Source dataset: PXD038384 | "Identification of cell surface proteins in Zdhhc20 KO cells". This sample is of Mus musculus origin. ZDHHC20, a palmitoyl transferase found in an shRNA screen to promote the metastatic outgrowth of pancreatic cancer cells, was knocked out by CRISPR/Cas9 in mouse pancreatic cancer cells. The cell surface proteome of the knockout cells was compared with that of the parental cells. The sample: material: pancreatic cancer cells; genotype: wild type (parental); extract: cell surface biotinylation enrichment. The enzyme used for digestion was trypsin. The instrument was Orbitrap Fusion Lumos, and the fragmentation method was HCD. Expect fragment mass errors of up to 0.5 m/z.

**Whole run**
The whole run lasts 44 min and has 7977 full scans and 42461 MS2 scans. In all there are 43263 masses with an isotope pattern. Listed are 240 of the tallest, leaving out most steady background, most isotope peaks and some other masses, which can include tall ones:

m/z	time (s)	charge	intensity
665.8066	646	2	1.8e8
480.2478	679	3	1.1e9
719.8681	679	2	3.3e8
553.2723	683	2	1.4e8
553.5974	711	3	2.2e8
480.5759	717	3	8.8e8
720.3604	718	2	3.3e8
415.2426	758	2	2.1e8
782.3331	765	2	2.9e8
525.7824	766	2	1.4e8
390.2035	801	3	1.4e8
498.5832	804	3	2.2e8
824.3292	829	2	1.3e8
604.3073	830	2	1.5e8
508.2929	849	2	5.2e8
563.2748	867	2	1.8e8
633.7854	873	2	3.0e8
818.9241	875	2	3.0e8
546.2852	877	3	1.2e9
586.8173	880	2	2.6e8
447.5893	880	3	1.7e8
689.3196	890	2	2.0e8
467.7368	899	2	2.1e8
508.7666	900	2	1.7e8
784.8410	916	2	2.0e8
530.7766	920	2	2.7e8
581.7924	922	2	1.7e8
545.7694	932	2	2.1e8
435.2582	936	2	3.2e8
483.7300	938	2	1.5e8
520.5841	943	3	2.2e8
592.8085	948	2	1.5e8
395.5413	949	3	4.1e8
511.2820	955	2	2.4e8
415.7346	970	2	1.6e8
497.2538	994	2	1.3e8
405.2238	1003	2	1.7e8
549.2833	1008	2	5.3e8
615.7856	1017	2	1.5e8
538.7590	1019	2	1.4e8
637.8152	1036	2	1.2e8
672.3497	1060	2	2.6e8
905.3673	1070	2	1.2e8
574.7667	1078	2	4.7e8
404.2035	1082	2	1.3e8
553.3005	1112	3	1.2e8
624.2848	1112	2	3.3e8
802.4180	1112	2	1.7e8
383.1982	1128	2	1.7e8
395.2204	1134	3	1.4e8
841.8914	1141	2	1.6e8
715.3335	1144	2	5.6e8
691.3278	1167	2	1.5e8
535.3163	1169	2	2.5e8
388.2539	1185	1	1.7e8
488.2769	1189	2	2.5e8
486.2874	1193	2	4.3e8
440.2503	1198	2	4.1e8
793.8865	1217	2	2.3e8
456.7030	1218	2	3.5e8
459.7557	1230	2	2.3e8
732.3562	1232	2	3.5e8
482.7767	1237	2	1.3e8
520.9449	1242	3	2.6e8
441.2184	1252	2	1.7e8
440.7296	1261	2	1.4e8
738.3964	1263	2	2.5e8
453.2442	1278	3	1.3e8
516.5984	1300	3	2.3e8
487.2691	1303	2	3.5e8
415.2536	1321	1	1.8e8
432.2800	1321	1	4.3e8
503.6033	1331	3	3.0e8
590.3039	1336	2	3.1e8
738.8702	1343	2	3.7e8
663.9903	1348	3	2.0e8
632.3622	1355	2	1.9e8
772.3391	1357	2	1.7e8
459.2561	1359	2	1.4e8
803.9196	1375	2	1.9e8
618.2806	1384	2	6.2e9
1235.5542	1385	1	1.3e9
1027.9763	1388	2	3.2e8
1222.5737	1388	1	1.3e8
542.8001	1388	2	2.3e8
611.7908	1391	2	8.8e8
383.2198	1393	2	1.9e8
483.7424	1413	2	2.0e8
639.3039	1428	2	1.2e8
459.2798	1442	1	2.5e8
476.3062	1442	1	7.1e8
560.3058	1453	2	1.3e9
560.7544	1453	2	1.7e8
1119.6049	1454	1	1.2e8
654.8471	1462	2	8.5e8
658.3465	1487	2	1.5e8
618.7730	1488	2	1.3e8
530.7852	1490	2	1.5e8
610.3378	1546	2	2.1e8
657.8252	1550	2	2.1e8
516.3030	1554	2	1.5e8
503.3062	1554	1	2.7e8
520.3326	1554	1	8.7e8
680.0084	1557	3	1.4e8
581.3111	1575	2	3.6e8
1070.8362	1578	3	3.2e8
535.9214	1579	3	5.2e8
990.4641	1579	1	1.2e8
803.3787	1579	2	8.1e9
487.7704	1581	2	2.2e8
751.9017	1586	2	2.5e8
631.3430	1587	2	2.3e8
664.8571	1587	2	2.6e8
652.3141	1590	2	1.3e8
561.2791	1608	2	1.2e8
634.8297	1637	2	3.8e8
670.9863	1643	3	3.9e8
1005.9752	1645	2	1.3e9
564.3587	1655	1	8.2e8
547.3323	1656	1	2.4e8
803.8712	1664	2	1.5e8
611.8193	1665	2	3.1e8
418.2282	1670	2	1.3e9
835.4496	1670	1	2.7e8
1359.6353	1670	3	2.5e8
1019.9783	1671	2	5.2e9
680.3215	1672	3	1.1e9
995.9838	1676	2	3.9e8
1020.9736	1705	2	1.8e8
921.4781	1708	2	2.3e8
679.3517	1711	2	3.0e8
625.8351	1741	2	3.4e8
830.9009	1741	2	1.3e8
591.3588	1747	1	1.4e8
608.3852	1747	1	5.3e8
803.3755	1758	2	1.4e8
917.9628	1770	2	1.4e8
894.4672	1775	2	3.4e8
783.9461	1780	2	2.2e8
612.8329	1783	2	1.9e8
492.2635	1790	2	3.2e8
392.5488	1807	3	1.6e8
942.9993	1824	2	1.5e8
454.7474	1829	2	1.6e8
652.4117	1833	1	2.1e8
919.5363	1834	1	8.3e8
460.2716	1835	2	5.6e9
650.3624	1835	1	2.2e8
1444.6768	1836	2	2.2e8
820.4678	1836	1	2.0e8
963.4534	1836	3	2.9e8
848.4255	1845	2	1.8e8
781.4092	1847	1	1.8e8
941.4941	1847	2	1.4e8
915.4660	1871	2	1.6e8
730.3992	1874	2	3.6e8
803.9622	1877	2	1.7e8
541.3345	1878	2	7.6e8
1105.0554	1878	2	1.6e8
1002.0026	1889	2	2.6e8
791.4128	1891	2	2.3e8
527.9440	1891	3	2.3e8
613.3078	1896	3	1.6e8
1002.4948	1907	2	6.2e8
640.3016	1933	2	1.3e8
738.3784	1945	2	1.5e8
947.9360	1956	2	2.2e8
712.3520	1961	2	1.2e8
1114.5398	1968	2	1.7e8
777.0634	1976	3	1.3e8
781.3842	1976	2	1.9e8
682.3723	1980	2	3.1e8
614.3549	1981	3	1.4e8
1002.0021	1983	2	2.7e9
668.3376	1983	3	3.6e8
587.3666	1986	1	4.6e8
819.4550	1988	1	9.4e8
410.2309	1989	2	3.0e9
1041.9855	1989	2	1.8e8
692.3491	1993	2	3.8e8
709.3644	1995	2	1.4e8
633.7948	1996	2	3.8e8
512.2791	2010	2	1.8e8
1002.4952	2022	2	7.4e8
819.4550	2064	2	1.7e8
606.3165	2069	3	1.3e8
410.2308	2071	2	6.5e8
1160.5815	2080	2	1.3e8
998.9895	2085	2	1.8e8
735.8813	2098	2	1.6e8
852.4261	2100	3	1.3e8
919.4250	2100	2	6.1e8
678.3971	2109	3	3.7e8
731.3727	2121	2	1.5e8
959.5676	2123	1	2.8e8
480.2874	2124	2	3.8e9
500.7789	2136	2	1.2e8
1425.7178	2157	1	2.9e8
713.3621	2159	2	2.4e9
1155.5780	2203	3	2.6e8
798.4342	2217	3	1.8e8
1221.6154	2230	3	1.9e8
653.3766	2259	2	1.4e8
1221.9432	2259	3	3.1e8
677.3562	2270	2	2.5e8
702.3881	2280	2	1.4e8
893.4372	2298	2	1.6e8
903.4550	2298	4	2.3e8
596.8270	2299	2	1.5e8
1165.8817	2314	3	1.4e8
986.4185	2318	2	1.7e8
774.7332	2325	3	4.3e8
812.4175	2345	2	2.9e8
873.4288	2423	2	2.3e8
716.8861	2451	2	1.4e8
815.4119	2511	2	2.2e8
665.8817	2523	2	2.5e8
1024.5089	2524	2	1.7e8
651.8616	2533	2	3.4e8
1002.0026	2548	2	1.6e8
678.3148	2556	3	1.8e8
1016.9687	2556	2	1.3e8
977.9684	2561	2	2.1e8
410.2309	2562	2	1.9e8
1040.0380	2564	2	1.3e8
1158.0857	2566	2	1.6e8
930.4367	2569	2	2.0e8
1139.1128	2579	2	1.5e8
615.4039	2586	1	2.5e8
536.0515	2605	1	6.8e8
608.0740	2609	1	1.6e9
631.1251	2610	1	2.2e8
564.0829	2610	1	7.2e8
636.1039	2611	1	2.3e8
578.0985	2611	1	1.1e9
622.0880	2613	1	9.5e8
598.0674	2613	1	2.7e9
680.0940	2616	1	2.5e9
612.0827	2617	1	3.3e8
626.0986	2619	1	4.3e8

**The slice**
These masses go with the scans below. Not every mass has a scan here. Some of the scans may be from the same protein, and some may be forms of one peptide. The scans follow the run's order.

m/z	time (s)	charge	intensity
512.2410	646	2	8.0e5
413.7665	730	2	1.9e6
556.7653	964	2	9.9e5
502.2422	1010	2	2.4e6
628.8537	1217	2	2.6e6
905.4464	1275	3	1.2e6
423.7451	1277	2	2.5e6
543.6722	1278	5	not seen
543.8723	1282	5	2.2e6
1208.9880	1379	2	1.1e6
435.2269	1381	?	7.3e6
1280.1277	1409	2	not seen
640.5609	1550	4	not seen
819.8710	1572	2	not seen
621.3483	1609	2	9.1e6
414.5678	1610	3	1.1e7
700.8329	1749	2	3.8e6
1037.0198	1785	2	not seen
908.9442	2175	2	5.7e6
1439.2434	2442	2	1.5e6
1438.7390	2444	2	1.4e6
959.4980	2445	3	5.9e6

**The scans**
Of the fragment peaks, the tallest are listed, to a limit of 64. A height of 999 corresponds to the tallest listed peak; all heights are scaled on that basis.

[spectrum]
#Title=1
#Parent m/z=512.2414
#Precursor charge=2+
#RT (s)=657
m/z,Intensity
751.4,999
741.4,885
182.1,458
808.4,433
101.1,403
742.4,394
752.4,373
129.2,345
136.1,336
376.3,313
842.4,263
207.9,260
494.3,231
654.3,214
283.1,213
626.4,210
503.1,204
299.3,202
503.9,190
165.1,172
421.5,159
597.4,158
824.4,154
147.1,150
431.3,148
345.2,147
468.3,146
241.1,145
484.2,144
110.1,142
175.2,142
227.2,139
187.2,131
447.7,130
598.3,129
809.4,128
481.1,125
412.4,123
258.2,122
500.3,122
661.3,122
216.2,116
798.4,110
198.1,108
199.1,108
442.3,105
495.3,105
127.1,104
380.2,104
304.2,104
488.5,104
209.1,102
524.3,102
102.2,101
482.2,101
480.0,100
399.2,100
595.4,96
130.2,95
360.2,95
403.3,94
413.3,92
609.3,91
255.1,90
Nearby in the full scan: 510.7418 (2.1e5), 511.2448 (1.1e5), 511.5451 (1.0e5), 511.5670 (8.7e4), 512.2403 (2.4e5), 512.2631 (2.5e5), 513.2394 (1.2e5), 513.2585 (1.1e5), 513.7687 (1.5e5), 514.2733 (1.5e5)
Ions assigned: {"immonium Y": 136.1, "y1": 182.1, "b2-NH3": 241.1, "b2": 258.2, "y2": 283.1, "b3": 345.2, "y3-H2O": 380.2, "b4": 442.3, "b6-NH3": 609.3, "b6": 626.4, "y6-H2O": 661.3, "b7": 741.4, "b7 isotope": 742.4, "b8-H2O": 824.4, "b8": 842.4}
Top candidate: TRSPPSDTY
Certainty: 0.99
Other contenders: none in contention
From: DNA segment, Chr 17, human D6S56E 5 (D17H6S56E-5, A0ABJ3HKP8)

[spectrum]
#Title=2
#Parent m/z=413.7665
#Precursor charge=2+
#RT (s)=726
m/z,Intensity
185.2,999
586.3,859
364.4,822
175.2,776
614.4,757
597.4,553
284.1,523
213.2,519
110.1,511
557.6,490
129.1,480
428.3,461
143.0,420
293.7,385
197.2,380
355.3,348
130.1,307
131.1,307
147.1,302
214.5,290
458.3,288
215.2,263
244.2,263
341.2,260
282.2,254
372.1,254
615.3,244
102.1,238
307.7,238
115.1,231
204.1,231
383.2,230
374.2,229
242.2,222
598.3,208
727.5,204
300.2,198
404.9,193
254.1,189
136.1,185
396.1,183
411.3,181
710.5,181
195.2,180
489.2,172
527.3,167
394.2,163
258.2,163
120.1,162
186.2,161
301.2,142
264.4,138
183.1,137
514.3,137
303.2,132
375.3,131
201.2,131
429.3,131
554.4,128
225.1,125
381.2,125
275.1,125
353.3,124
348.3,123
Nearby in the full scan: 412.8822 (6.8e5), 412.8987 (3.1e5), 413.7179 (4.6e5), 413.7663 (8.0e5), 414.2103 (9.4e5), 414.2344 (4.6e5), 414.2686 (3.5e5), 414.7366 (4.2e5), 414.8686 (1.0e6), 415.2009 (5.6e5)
Ions assigned: {"y1": 175.2, "a2": 185.2, "b2-H2O": 195.2, "b2": 213.2, "y4 2+": 264.4, "b3-H2O": 282.2, "b3": 300.2, "y6 2+": 364.4, "b4-H2O": 381.2, "precursor-H2O 2+": 404.9, "y3-NH3": 411.3, "y3": 428.3, "y3 isotope": 429.3, "y4": 527.3, "y5": 614.4, "y5 isotope": 615.3, "y6-NH3": 710.5, "y6": 727.5}
Top candidate: VLSVPRR
Certainty: 0.80
Other contenders: another sequence or form [0.20]
From: Tissue factor (F3, P20352), if the peptide is right

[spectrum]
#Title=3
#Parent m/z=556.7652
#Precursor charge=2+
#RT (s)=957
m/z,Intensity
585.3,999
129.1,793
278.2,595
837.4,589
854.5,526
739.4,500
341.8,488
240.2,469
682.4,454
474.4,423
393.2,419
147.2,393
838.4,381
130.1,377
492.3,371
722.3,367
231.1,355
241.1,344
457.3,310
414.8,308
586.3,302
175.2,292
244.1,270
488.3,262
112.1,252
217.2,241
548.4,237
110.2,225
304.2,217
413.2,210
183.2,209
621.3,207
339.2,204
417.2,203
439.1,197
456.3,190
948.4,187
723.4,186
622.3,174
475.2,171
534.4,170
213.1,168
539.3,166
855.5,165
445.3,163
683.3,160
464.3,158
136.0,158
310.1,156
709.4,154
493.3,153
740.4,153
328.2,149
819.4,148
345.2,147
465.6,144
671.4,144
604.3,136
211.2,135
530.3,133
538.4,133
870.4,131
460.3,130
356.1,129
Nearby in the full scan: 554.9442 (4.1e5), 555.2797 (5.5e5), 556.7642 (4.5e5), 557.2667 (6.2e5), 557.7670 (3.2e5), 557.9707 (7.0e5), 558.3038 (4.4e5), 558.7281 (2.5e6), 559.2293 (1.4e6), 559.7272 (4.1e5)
Ions assigned: {"y1": 175.2, "a2": 231.1, "y2": 304.2, "y6 2+": 341.8, "b3-H2O": 356.1, "b4-H2O": 413.2, "y3": 417.2, "y4": 488.3, "y9 2+": 492.3, "y5": 585.3, "y5 isotope": 586.3, "y6": 682.4, "y6 isotope": 683.3, "y7": 739.4, "y7 isotope": 740.4, "y8": 854.5, "y8 isotope": 855.5}
Top candidate: EEDGPPALER
Certainty: 0.99
Other contenders: none in contention
From: Inverted formin-2 (Inf2, Q0GNC1)

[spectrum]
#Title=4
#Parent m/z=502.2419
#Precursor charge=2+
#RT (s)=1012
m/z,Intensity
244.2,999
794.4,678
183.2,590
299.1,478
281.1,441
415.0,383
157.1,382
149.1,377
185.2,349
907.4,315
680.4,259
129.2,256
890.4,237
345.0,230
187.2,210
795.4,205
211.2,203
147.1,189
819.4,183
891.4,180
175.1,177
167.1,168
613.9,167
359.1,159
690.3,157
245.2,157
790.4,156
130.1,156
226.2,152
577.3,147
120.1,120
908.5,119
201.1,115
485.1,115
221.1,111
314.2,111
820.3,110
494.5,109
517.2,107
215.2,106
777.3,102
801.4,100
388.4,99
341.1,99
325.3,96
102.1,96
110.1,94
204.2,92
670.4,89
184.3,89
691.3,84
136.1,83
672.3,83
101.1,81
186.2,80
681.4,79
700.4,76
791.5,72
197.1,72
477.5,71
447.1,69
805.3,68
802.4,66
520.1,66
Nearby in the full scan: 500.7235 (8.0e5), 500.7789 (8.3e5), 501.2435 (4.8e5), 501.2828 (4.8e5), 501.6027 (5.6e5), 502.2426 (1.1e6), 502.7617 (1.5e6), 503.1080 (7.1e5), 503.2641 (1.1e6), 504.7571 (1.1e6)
Ions assigned: {"y1-H2O": 129.2, "y1": 147.1, "a2": 157.1, "b2-H2O": 167.1, "b2": 185.2, "y2-H2O": 226.2, "y2": 244.2, "b3": 314.2, "y3": 359.1, "y5": 577.3, "y6-H2O": 672.3, "y6": 690.3, "y6 isotope": 691.3, "y7-H2O": 801.4, "y7": 819.4, "y7 isotope": 820.3, "y8": 890.4}
Top candidate: IAELCDDPK
Certainty: 0.98
Other contenders: none in contention
From: Vinculin (Vcl, Q64727)

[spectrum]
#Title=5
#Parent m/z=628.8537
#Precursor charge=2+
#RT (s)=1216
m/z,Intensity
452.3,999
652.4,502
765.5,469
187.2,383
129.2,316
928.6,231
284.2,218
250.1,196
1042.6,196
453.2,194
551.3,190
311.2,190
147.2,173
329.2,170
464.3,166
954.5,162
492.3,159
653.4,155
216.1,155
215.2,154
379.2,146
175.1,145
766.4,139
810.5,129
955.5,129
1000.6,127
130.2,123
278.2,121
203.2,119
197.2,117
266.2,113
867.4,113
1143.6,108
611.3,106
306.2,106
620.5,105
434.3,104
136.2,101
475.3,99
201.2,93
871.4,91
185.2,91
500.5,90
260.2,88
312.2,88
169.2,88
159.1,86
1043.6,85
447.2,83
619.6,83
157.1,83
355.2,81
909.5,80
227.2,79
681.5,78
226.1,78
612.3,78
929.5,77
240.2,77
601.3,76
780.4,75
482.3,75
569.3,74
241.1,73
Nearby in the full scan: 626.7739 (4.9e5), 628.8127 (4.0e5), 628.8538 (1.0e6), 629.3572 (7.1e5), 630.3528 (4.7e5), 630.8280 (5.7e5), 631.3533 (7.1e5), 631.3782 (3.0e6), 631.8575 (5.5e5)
Ions assigned: {"y1-H2O": 129.2, "immonium Y": 136.2, "y1": 147.2, "a2": 187.2, "b2-H2O": 197.2, "b2": 215.2, "y2-H2O": 266.2, "y2": 284.2, "b3-H2O": 311.2, "b3": 329.2, "y3": 355.2, "y4-H2O": 434.3, "y4": 452.3, "y4 isotope": 453.2, "a4": 464.3, "b4-NH3": 475.3, "b4": 492.3, "y5": 551.3, "y6": 652.4, "y6 isotope": 653.4, "y7": 765.5, "y7 isotope": 766.4, "y8": 928.6, "y8 isotope": 929.5, "y9": 1042.6, "y9 isotope": 1043.6, "y10": 1143.6}
Top candidate: ITNYLTVPAHK
Certainty: 0.99
Other contenders: none in contention
From: Sodium/hydrogen exchanger 1 (Slc9a1, Q61165)

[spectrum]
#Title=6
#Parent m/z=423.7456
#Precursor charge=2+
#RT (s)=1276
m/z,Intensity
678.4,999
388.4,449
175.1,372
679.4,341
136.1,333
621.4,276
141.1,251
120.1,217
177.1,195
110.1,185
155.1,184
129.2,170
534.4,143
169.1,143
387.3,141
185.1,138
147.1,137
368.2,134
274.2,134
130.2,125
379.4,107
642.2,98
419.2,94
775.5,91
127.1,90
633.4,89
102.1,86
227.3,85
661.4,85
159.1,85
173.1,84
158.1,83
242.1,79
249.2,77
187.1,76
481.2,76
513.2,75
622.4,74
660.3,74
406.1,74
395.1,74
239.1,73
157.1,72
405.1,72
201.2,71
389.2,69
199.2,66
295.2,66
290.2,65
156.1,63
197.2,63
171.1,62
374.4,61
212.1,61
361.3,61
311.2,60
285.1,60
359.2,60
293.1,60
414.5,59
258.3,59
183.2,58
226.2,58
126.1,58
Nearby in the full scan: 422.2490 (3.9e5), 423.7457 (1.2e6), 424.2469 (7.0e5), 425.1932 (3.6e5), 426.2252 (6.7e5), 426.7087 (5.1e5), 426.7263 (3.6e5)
Ions assigned: {"immonium F": 120.1, "a2": 141.1, "y1-H2O": 157.1, "y1-NH3": 158.1, "b2": 169.1, "y1": 175.1, "b3": 226.2, "y2": 274.2, "b4-H2O": 295.2, "y5 2+": 311.2, "y3": 387.3, "y7 2+": 388.4, "y4": 534.4, "y5": 621.4, "y5 isotope": 622.4, "y6-H2O": 660.3, "y6-NH3": 661.4, "y6": 678.4, "y6 isotope": 679.4, "y7": 775.5}
Top candidate: APGSFIVR
Certainty: 0.99
Other contenders: none in contention
From: Tensin-3 (Tns3, Q5SSZ5)

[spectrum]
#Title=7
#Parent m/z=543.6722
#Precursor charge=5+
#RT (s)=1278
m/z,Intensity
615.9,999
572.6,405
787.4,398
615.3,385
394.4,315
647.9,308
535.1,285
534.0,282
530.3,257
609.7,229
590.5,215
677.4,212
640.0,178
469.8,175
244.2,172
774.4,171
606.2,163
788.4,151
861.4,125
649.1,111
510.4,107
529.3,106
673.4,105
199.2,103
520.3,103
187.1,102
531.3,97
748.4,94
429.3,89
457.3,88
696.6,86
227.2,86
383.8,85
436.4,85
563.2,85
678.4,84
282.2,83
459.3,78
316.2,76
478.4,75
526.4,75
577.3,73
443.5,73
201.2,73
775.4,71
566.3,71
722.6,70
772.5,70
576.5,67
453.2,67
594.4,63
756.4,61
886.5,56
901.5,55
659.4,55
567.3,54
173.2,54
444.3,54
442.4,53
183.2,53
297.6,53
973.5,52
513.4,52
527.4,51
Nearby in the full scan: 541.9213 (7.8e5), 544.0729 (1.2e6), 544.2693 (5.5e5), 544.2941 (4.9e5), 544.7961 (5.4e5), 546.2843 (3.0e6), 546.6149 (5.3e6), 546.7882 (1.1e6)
Ions assigned: {"y2-NH3": 227.2, "y2": 244.2, "b7 2+": 383.8, "y4": 429.3, "b4": 457.3, "b9 2+": 469.8, "b14 3+": 510.4, "y5-NH3": 513.4, "y5": 530.3, "y5 isotope": 531.3, "b10 2+": 534.0, "b16 3+": 572.6, "b5-NH3": 577.3, "b11 2+": 590.5, "b5": 594.4, "b17 3+": 615.3, "b12 2+": 640.0, "b18 3+": 647.9, "y6-H2O": 659.4, "y6": 677.4, "y6 isotope": 678.4, "b13 2+": 696.6, "b7-H2O": 748.4, "y7": 774.4, "y7 isotope": 775.4}
Top candidate: RNSVHGDGDQLVIHGEEPPFTNAPK
Certainty: 0.99
Other contenders: none in contention
From: Tissue factor (F3, P20352)

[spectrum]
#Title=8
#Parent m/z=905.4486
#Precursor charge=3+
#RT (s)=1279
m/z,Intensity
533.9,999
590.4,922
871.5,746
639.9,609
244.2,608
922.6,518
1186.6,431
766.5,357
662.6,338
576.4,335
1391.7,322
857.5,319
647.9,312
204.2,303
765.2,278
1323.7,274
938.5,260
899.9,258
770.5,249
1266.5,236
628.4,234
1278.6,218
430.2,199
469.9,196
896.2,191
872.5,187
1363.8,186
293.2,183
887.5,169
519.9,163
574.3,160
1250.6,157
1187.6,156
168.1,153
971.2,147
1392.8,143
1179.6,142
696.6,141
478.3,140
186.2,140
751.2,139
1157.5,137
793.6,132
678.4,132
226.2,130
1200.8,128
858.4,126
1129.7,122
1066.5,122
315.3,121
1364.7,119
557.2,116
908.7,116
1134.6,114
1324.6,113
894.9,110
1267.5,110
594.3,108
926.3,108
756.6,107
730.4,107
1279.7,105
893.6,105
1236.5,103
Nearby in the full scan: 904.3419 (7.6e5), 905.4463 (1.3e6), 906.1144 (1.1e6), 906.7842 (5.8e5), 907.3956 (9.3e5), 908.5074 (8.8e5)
The same neutral mass as scan 7, at another charge and at about the same time. Shared peaks include scan 7's b5, b9 2+, b10 2+, b11 2+, b12 2+, b13 2+, b18 3+ and y2.
Ions assigned: {"y2-H2O": 226.2, "y2": 244.2, "y3": 315.3, "b9 2+": 469.9, "b10 2+": 533.9, "b5-H2O": 576.4, "b11 2+": 590.4, "b5": 594.3, "b12 2+": 639.9, "b18 3+": 647.9, "y12 2+": 662.6, "b13 2+": 696.6, "b14 2+": 765.2, "b7": 766.5, "b15 2+": 793.6, "y8": 871.5, "y8 isotope": 872.5, "precursor-H2O 3+": 899.9, "b17 2+": 922.6, "b9": 938.5, "b18 2+": 971.2, "b10": 1066.5, "y10 or y21 2+": 1129.7, "b21-H2O 2+": 1134.6, "y11": 1186.6, "y11 isotope": 1187.6, "b22 2+": 1200.8, "b23 2+": 1236.5, "b12": 1278.6, "y12": 1323.7, "y12 isotope": 1324.6, "b13": 1391.7, "b13 isotope": 1392.8}
Top candidate: RNSVHGDGDQLVIHGEEPPFTNAPK
Certainty: 0.99
Other contenders: none in contention
From: Tissue factor (F3, P20352)

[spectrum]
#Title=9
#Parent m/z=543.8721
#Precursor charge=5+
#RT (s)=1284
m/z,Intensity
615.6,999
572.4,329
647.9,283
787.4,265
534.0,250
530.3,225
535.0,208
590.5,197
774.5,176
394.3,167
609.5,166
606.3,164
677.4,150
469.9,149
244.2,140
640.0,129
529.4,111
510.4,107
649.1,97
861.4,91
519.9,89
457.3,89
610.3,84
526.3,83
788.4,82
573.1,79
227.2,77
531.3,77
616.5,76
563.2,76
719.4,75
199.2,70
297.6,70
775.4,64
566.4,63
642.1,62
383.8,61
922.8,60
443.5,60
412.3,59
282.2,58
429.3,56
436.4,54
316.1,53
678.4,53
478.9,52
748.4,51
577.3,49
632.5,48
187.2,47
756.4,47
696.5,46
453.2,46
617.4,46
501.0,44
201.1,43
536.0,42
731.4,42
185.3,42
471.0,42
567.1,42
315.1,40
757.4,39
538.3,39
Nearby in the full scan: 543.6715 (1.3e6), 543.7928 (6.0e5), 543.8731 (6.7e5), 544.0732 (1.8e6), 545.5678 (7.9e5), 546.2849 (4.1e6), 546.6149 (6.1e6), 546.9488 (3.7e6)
Ions assigned: {"y2-NH3": 227.2, "y2": 244.2, "y4": 429.3, "b4": 457.3, "b9 2+": 469.9, "b14 3+": 510.4, "b15 3+": 529.4, "y5": 530.3, "y5 isotope": 531.3, "b10 2+": 534.0, "b16 3+": 572.4, "b5-NH3": 577.3, "b11 2+": 590.5, "b17 3+": 615.6, "b12 2+": 640.0, "b18 3+": 647.9, "y6": 677.4, "y6 isotope": 678.4, "b13 2+": 696.5, "b7-H2O": 748.4, "y7": 774.5, "y7 isotope": 775.4}
Top candidate: RNSVHGDGDQLVIHGEEPPFTNAPK with an M+1 precursor
Certainty: 0.99
Other contenders: none in contention
From: Tissue factor (F3, P20352)

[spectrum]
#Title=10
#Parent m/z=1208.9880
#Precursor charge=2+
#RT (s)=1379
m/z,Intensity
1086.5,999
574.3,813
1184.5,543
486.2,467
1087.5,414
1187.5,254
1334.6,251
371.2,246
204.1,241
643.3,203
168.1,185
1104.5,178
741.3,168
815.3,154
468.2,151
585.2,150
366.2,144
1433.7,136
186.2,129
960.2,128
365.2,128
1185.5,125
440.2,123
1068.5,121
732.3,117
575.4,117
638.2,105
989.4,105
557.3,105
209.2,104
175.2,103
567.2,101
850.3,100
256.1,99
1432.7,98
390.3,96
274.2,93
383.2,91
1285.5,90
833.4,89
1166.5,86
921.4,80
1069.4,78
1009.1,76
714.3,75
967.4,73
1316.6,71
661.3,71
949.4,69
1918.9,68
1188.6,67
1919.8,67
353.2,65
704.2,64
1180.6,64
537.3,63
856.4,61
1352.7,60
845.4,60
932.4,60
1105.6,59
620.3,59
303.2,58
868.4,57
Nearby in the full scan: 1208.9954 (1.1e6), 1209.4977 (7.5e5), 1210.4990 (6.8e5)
Ions assigned: {"y1": 175.2, "b2-H2O": 209.2, "y2": 303.2, "b4-H2O": 383.2, "y3": 390.3, "b6-H2O": 537.3, "y5-NH3": 557.3, "y5": 574.3, "y5 isotope": 575.4, "b7-H2O": 638.2, "y6-H3PO4 or y12 2+": 643.3, "y6": 741.3, "y8-H3PO4": 845.4, "y7": 856.4, "b9-H2O": 868.4, "y9-H3PO4": 932.4, "y19-H3PO4 2+ or y18 2+": 960.2, "b10-H2O": 967.4, "y10-H3PO4": 989.4, "y19 2+": 1009.1, "y11-H3PO4": 1086.5, "a11": 1104.5, "y11-H2O": 1166.5, "y11": 1184.5, "y11 isotope": 1185.5, "y12-H3PO4": 1187.5, "y12-H3PO4 isotope": 1188.6, "y12": 1285.5, "y13-H3PO4": 1334.6, "y13": 1432.7, "y14-H3PO4": 1433.7, "y19-H3PO4": 1918.9}
Top candidate: EPSSPGTDDVFTPGSSDS[Phospho]PSSQR
Certainty: 0.90
Other contenders: EPSSPGTDDVFTPGSS[Phospho]DSPSSQR [0.05]
The doubt is over which residue is modified.
From: Sodium/hydrogen exchanger 1 (Slc9a1, Q61165)

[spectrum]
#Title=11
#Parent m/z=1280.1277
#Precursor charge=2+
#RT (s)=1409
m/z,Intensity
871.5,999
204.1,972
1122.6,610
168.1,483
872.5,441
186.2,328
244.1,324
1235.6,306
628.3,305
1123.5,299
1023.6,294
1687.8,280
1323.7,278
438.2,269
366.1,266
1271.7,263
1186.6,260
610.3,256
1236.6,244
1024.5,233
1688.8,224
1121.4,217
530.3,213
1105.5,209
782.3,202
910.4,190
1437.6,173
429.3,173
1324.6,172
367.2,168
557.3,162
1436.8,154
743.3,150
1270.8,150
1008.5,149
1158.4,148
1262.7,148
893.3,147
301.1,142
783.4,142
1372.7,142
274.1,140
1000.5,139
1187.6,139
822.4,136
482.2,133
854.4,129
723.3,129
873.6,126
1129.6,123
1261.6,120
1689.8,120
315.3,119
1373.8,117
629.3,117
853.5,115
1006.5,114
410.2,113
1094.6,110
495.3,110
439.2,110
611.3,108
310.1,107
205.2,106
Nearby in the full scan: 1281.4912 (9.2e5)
Ions assigned: {"y2": 244.1, "b3": 301.1, "y3": 315.3, "a4": 410.2, "y4": 429.3, "b4": 438.2, "b4 isotope": 439.2, "b5": 495.3, "y5": 530.3, "b6": 610.3, "b6 isotope": 611.3, "b8": 782.3, "y8-H2O": 853.5, "y8-NH3": 854.4, "y8": 871.5, "y8 isotope": 872.5, "b9-NH3": 893.3, "b9": 910.4, "y9": 1000.5, "b10-NH3": 1006.5, "b10": 1023.6, "b10 isotope": 1024.5, "a11": 1094.6, "b11-NH3": 1105.5, "b11": 1122.6, "b11 isotope": 1123.5, "y10": 1129.6, "y11": 1186.6, "y11 isotope": 1187.6, "b12": 1235.6, "b12 isotope": 1236.6, "precursor-H2O 2+": 1270.8, "y12": 1323.7, "y12 isotope": 1324.6, "b13": 1372.7, "b13 isotope": 1373.8, "y13": 1436.8, "b16": 1687.8, "b16 isotope": 1688.8}
Top candidate: NSVHGDGDQLVIHGEEPPFTNAPK with an M+1 precursor
Certainty: 0.90
Other contenders: none in contention
From: Tissue factor (F3, P20352)

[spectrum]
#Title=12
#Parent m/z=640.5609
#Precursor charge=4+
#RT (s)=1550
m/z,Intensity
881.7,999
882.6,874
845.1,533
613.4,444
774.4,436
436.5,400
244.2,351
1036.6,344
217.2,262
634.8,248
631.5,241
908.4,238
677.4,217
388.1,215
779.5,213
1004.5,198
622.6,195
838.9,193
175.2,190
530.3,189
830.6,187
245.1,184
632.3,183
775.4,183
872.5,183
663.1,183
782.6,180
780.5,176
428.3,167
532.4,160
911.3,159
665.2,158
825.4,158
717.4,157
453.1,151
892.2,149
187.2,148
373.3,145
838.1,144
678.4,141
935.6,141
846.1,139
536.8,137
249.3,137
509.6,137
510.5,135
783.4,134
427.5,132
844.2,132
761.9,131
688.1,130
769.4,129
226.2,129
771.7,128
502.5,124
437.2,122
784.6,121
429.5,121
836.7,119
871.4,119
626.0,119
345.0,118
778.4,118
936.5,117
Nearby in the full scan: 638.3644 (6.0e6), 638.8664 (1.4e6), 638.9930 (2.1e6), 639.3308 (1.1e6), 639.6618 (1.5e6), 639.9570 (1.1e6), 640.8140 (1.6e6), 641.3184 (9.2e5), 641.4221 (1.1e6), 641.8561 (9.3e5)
Compared with scan 8, the neutral mass is about 155.11 Da lighter. Recurring here: that scan's y2 and y8. Shifted by that mass, divided by the ion's charge: that scan's b10 to 911.3 (b9 here), b17 2+ to 845.1 (b16 2+ here).
Ions assigned: {"y2-H2O": 226.2, "y2": 244.2, "y8 2+": 436.5, "y5": 530.3, "y6": 677.4, "y7": 774.4, "y7 isotope": 775.4, "b16 2+": 845.1, "y8": 871.4, "b9": 911.3}
Top candidate: N[Deamidated]SVHGDGDQLVIHGEEPPFTNAPK
Certainty: 0.60
Other contenders: NSVHGDGDQ[Deamidated]LVIHGEEPPFTNAPK [0.10]; another sequence or form [0.30]
The doubt is over which residue is modified.
From: Tissue factor (F3, P20352), if the peptide is right

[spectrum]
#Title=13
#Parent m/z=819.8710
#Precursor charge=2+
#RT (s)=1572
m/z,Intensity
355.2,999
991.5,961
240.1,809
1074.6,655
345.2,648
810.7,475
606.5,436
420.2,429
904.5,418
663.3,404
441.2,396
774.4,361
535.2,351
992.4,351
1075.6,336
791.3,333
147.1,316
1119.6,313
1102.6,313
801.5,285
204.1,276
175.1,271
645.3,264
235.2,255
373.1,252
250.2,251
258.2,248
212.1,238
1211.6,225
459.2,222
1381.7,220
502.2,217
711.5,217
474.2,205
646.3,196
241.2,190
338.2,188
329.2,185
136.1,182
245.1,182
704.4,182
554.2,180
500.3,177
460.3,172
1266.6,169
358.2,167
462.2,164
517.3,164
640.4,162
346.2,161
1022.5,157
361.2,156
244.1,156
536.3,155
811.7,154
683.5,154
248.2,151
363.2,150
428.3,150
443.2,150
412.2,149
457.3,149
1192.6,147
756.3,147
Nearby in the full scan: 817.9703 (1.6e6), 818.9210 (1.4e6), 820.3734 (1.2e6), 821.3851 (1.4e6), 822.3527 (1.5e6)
Ions assigned: {"y1": 147.1, "b2-H2O": 240.1, "y2": 250.2, "b2": 258.2, "a3 or y3-H2O": 345.2, "b3-H2O": 355.2, "y3": 363.2, "b3": 373.1, "y4": 420.2, "b4-H2O": 502.2, "y5-H2O": 517.3, "y5": 535.2, "y5 isotope": 536.3, "y6-H2O": 645.3, "y6": 663.3, "y7": 791.3, "precursor-H2O 2+": 810.7, "y8": 904.5, "y9": 991.5, "y9 isotope": 992.4, "y10": 1119.6, "y11": 1266.6, "y12": 1381.7}
Top candidate: EQDFQSLQQDGLCK
Certainty: 0.90
Other contenders: none in contention
From: DNA segment, Chr 17, human D6S56E 5 (D17H6S56E-5, A0ABJ3HKP8)

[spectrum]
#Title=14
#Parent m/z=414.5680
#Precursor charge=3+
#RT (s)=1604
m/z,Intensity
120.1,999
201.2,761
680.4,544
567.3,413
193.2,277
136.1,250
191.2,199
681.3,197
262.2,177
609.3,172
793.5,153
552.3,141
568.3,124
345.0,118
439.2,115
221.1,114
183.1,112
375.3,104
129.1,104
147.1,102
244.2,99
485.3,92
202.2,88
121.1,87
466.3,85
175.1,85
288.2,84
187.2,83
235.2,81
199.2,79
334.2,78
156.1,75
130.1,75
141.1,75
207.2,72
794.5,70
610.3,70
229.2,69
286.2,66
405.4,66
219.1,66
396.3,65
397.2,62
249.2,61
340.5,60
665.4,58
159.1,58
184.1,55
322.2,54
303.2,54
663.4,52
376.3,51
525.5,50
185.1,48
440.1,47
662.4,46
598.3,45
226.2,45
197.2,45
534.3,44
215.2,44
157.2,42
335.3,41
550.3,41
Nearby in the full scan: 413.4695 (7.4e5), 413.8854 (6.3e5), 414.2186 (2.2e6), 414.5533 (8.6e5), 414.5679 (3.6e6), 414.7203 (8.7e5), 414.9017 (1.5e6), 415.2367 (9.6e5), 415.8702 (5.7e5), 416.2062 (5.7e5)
Ions assigned: {"y1-H2O": 129.1, "immonium Y": 136.1, "y1": 147.1, "a2": 201.2, "b2": 229.2, "y2": 303.2, "y3": 466.3, "y4-NH3": 550.3, "y4": 567.3, "y4 isotope": 568.3, "y5-H2O": 662.4, "y5-NH3": 663.4, "y5": 680.4, "y5 isotope": 681.3, "y6": 793.5, "y6 isotope": 794.5}
Top candidate: DLGYIITYRK
Certainty: 0.99
Other contenders: none in contention
From: Tissue factor (F3, P20352)

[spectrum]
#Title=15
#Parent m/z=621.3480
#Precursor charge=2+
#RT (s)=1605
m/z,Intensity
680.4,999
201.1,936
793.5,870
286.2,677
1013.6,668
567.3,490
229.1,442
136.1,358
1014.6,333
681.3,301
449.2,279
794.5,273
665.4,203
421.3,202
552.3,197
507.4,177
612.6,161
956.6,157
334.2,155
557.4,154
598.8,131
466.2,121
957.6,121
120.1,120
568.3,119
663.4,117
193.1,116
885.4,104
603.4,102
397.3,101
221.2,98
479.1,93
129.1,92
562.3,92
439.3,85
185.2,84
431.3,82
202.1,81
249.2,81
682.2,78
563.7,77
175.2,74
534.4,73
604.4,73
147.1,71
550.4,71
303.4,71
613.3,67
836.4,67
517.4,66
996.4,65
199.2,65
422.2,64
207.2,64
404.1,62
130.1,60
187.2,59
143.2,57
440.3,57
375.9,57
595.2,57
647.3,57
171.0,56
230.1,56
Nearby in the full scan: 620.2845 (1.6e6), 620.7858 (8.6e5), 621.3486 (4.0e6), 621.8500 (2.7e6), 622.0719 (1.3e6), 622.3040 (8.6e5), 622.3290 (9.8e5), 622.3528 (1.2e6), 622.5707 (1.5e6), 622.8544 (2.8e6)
The same neutral mass as scan 14, in a different charge state and at about the same time. The peaks in common include that scan's b2, y1, y2, y3, y4, y5 and y6.
Ions assigned: {"y1-H2O": 129.1, "immonium Y": 136.1, "y1": 147.1, "a2": 201.1, "b2": 229.1, "b3": 286.2, "y2": 303.4, "y6 2+": 397.3, "a4": 421.3, "b4-H2O": 431.3, "b4": 449.2, "y3": 466.2, "y7 2+": 479.1, "y8 2+": 507.4, "a5": 534.4, "y4-NH3": 550.4, "b5": 562.3, "y4": 567.3, "y4 isotope": 568.3, "precursor-H2O 2+": 612.6, "a6": 647.3, "y5-NH3": 663.4, "y5": 680.4, "y5 isotope": 681.3, "y6": 793.5, "y6 isotope": 794.5, "y7": 956.6, "y7 isotope": 957.6, "y8": 1013.6, "y8 isotope": 1014.6}
Top candidate: DLGYIITYRK
Certainty: 0.99
Other contenders: none in contention
From: Tissue factor (F3, P20352)

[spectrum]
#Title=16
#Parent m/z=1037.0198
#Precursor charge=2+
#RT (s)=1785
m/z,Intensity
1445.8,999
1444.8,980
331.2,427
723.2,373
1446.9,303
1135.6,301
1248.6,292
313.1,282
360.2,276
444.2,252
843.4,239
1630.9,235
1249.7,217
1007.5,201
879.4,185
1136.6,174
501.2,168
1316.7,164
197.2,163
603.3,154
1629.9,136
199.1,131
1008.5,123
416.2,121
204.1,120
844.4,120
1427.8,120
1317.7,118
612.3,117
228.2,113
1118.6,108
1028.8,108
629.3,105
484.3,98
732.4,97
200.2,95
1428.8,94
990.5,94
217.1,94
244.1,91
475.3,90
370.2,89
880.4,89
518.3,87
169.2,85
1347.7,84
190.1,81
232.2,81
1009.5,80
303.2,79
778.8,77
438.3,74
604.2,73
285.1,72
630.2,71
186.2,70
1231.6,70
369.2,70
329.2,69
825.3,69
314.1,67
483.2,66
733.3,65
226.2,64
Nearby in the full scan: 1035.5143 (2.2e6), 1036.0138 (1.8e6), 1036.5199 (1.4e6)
Ions assigned: {"b2-H2O": 199.1, "b2": 217.1, "y2-H2O": 285.1, "b3-H2O": 313.1, "b3": 331.2, "y3": 360.2, "a4": 416.2, "b4": 444.2, "y4": 475.3, "b5-H2O": 483.2, "b5-NH3": 484.3, "b5": 501.2, "y5": 603.3, "y5 isotope": 604.2, "b6-NH3": 612.3, "b6": 629.3, "y12 2+": 723.2, "y6": 732.4, "b8": 825.3, "y7": 879.4, "y7 isotope": 880.4, "y8-NH3": 990.5, "y8": 1007.5, "y8 isotope": 1008.5, "y9-NH3": 1118.6, "y9": 1135.6, "y9 isotope": 1136.6, "y10-NH3": 1231.6, "y10": 1248.6, "y10 isotope": 1249.7, "y11": 1347.7, "y12-NH3": 1427.8, "y12-NH3 isotope": 1428.8, "y12": 1444.8, "y12 isotope": 1445.8, "y14": 1629.9}
Top candidate: DTNLGQPVIQQFEQDGRK
Certainty: 0.99
Other contenders: none in contention
From: Tissue factor (F3, P20352)

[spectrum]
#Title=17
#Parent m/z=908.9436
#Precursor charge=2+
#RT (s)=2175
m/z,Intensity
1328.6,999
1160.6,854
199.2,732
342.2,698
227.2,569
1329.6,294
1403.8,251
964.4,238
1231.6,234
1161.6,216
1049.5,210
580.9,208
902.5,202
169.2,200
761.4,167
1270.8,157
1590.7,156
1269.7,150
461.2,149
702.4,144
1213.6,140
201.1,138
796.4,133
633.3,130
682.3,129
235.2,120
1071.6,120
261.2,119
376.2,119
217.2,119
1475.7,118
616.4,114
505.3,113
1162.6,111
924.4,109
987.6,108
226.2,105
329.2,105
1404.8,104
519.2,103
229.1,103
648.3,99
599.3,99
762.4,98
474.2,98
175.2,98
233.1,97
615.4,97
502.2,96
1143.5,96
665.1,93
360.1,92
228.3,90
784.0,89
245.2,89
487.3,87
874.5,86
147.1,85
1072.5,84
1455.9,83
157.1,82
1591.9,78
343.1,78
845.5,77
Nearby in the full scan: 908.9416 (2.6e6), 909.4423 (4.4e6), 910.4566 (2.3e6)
Ions assigned: {"y1": 147.1, "a2": 199.2, "b2": 227.2, "y2": 261.2, "y3": 376.2, "b4": 461.2, "y4-H2O": 487.3, "y4": 505.3, "b6-H2O": 615.4, "b6-NH3": 616.4, "y5 or b6": 633.3, "y6": 796.4, "y7": 924.4, "y8": 1071.6, "y8 isotope": 1072.5, "y13": 1590.7, "y13 isotope": 1591.9}
Top candidate: IIFSGN[Deamidated]LFQYQEDNK
Certainty: 0.75
Other contenders: IIFSGNLFQ[Deamidated]YQEDNK [0.10]; another sequence or form [0.15]
The doubt is over which residue is modified.
From: Protein Niban 2 (Niban2, Q8R1F1)

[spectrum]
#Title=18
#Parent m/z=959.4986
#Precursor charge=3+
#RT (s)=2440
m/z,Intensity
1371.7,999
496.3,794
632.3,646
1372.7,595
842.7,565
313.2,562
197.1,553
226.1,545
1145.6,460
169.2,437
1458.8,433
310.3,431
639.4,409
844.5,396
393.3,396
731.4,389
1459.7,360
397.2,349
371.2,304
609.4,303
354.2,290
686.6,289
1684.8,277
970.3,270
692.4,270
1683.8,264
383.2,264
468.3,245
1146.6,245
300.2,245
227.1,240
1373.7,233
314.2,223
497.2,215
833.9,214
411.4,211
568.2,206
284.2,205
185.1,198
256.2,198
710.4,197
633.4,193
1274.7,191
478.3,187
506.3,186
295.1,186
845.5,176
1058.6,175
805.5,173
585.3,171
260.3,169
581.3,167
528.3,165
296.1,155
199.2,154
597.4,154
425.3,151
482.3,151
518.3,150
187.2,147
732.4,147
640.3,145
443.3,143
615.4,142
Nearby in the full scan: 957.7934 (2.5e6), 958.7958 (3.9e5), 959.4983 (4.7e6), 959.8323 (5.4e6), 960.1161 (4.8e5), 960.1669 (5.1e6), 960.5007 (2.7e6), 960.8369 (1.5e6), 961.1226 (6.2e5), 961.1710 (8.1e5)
Ions assigned: {"b4 2+": 199.2, "y2": 260.3, "b3": 300.2, "y3-H2O": 371.2, "b4": 397.2, "a5": 468.3, "b5-H2O": 478.3, "b5": 496.3, "b5 isotope": 497.2, "y4": 518.3, "a6": 581.3, "b12 2+": 597.4, "b6": 609.4, "y5-NH3": 615.4, "y5": 632.3, "y5 isotope": 633.4, "y12 2+": 686.6, "b7-H2O": 692.4, "b7": 710.4, "y6": 731.4, "y6 isotope": 732.4, "b8-H2O": 805.5, "y15 2+": 842.7, "y7": 844.5, "y7 isotope": 845.5, "y18 2+": 970.3, "y9": 1058.6, "y10": 1145.6, "y10 isotope": 1146.6, "y11": 1274.7, "y12": 1371.7, "y12 isotope": 1372.7, "y13": 1458.8, "y13 isotope": 1459.7, "y15": 1683.8, "y15 isotope": 1684.8}
Top candidate: ADLPVITIDPASPQSPESVDLVNEELK
Certainty: 0.99
Other contenders: none in contention
From: Sodium/hydrogen exchanger 1 (Slc9a1, Q61165)

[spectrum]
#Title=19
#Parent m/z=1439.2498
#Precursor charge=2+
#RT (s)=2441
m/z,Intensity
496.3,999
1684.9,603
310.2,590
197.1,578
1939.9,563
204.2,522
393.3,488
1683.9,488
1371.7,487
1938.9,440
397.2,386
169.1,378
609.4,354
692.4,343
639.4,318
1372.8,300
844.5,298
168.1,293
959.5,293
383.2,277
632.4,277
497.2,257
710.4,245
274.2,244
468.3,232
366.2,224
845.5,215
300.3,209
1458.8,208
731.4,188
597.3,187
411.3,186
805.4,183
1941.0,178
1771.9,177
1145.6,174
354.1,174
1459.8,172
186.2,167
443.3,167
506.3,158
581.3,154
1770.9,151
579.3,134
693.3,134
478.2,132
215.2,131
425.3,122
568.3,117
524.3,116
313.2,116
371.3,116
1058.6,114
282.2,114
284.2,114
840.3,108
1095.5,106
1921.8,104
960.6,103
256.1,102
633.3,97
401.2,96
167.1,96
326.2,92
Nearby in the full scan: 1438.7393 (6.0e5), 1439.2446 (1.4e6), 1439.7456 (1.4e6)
Ions assigned: {"b2-H2O": 169.1, "b3-H2O": 282.2, "b3": 300.3, "y3-H2O": 371.3, "b4": 397.2, "a5": 468.3, "b5-H2O": 478.2, "b5": 496.3, "b5 isotope": 497.2, "a6": 581.3, "b6": 609.4, "y5": 632.4, "y5 isotope": 633.3, "b7-H2O": 692.4, "b7-H2O isotope": 693.3, "b7": 710.4, "y6": 731.4, "b8-H2O": 805.4, "y7": 844.5, "y8": 959.5, "y8 isotope": 960.6, "y9": 1058.6, "y10": 1145.6, "y12": 1371.7, "y12 isotope": 1372.8, "y13": 1458.8, "y13 isotope": 1459.8, "y15": 1683.9, "y15 isotope": 1684.9, "y16": 1770.9, "y16 isotope": 1771.9, "y18": 1938.9, "y18 isotope": 1939.9}
Top candidate: ADLPVITIDPASPQSPESVDLVNEELK with an M+1 precursor
Certainty: 0.99
Other contenders: none in contention
From: Sodium/hydrogen exchanger 1 (Slc9a1, Q61165)

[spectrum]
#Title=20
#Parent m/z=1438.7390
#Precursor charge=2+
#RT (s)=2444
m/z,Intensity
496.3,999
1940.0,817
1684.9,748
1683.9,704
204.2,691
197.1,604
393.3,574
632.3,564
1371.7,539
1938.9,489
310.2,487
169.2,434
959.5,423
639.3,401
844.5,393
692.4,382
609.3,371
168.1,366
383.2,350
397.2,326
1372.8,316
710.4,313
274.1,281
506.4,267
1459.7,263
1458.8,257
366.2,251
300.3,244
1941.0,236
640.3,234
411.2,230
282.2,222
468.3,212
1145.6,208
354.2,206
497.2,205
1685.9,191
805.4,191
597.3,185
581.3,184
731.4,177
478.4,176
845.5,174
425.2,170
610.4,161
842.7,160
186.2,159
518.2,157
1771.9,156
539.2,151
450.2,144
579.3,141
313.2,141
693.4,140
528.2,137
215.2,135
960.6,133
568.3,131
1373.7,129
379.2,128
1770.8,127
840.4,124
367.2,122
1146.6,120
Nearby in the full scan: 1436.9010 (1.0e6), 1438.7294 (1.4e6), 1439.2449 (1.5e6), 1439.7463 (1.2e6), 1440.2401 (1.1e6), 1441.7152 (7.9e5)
Same neutral mass as scan 18, in a different charge state and at about the same time. The peaks in common include that scan's y5, y6, y7, y10, y12, y13, y15 and y15 2+.
Ions assigned: {"b3-H2O": 282.2, "b3": 300.3, "b4-H2O": 379.2, "b4": 397.2, "a5": 468.3, "b5-H2O": 478.4, "b5": 496.3, "b5 isotope": 497.2, "y4": 518.2, "a6": 581.3, "b6": 609.3, "b6 isotope": 610.4, "y5": 632.3, "b7-H2O": 692.4, "b7-H2O isotope": 693.4, "b7": 710.4, "y6": 731.4, "b8-H2O": 805.4, "y15 2+": 842.7, "y7": 844.5, "y7 isotope": 845.5, "y8": 959.5, "y8 isotope": 960.6, "y10": 1145.6, "y10 isotope": 1146.6, "y12": 1371.7, "y12 isotope": 1372.8, "y13": 1458.8, "y13 isotope": 1459.7, "y15": 1683.9, "y15 isotope": 1684.9, "y16": 1770.8, "y16 isotope": 1771.9, "y18": 1938.9}
Top candidate: ADLPVITIDPASPQSPESVDLVNEELK
Certainty: 0.99
Other contenders: none in contention
From: Sodium/hydrogen exchanger 1 (Slc9a1, Q61165)

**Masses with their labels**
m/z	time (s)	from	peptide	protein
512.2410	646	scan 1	TRSPPSDTY	D17H6S56E-5
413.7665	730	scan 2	VLSVPRR (uncertain)	F3, if the peptide is right
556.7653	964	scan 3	EEDGPPALER	Inf2
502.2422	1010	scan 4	IAELCDDPK	Vcl
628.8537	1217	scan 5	ITNYLTVPAHK	Slc9a1
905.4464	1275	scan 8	RNSVHGDGDQLVIHGEEPPFTNAPK	F3
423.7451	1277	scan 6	APGSFIVR	Tns3
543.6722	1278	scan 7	RNSVHGDGDQLVIHGEEPPFTNAPK	F3
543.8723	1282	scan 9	RNSVHGDGDQLVIHGEEPPFTNAPK with an M+1 precursor	F3
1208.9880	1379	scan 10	EPSSPGTDDVFTPGSSDS[Phospho]PSSQR (site uncertain)	Slc9a1
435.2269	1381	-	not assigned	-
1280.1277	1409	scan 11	NSVHGDGDQLVIHGEEPPFTNAPK with an M+1 precursor	F3
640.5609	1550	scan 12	N[Deamidated]SVHGDGDQLVIHGEEPPFTNAPK (uncertain)	F3, if the peptide is right
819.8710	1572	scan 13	EQDFQSLQQDGLCK	D17H6S56E-5
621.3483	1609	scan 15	DLGYIITYRK	F3
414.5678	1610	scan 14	DLGYIITYRK	F3
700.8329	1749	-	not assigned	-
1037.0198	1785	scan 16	DTNLGQPVIQQFEQDGRK	F3
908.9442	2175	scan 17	IIFSGN[Deamidated]LFQYQEDNK (site uncertain)	Niban2
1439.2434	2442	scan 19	ADLPVITIDPASPQSPESVDLVNEELK with an M+1 precursor	Slc9a1
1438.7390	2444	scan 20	ADLPVITIDPASPQSPESVDLVNEELK	Slc9a1
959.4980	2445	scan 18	ADLPVITIDPASPQSPESVDLVNEELK	Slc9a1

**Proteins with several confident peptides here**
- Scans 1 and 13: 2 peptides of DNA segment, Chr 17, human D6S56E 5 (D17H6S56E-5, A0ABJ3HKP8). These scans cover residues 525-538 and 613-621 of its 621 residues.
- Scans 5, 10, 18, 19 and 20: 3 peptides of Sodium/hydrogen exchanger 1 (Slc9a1, Q61165). These scans cover residues 684-694, 716-742 and 773-795 of its 820 residues.
- Scans 7, 8, 9, 11, 14, 15 and 16: 4 peptides of Tissue factor (F3, P20352). These scans cover residues 107-131, 137-154 and 182-191 of its 294 residues. Scans 2 and 12 may belong here too.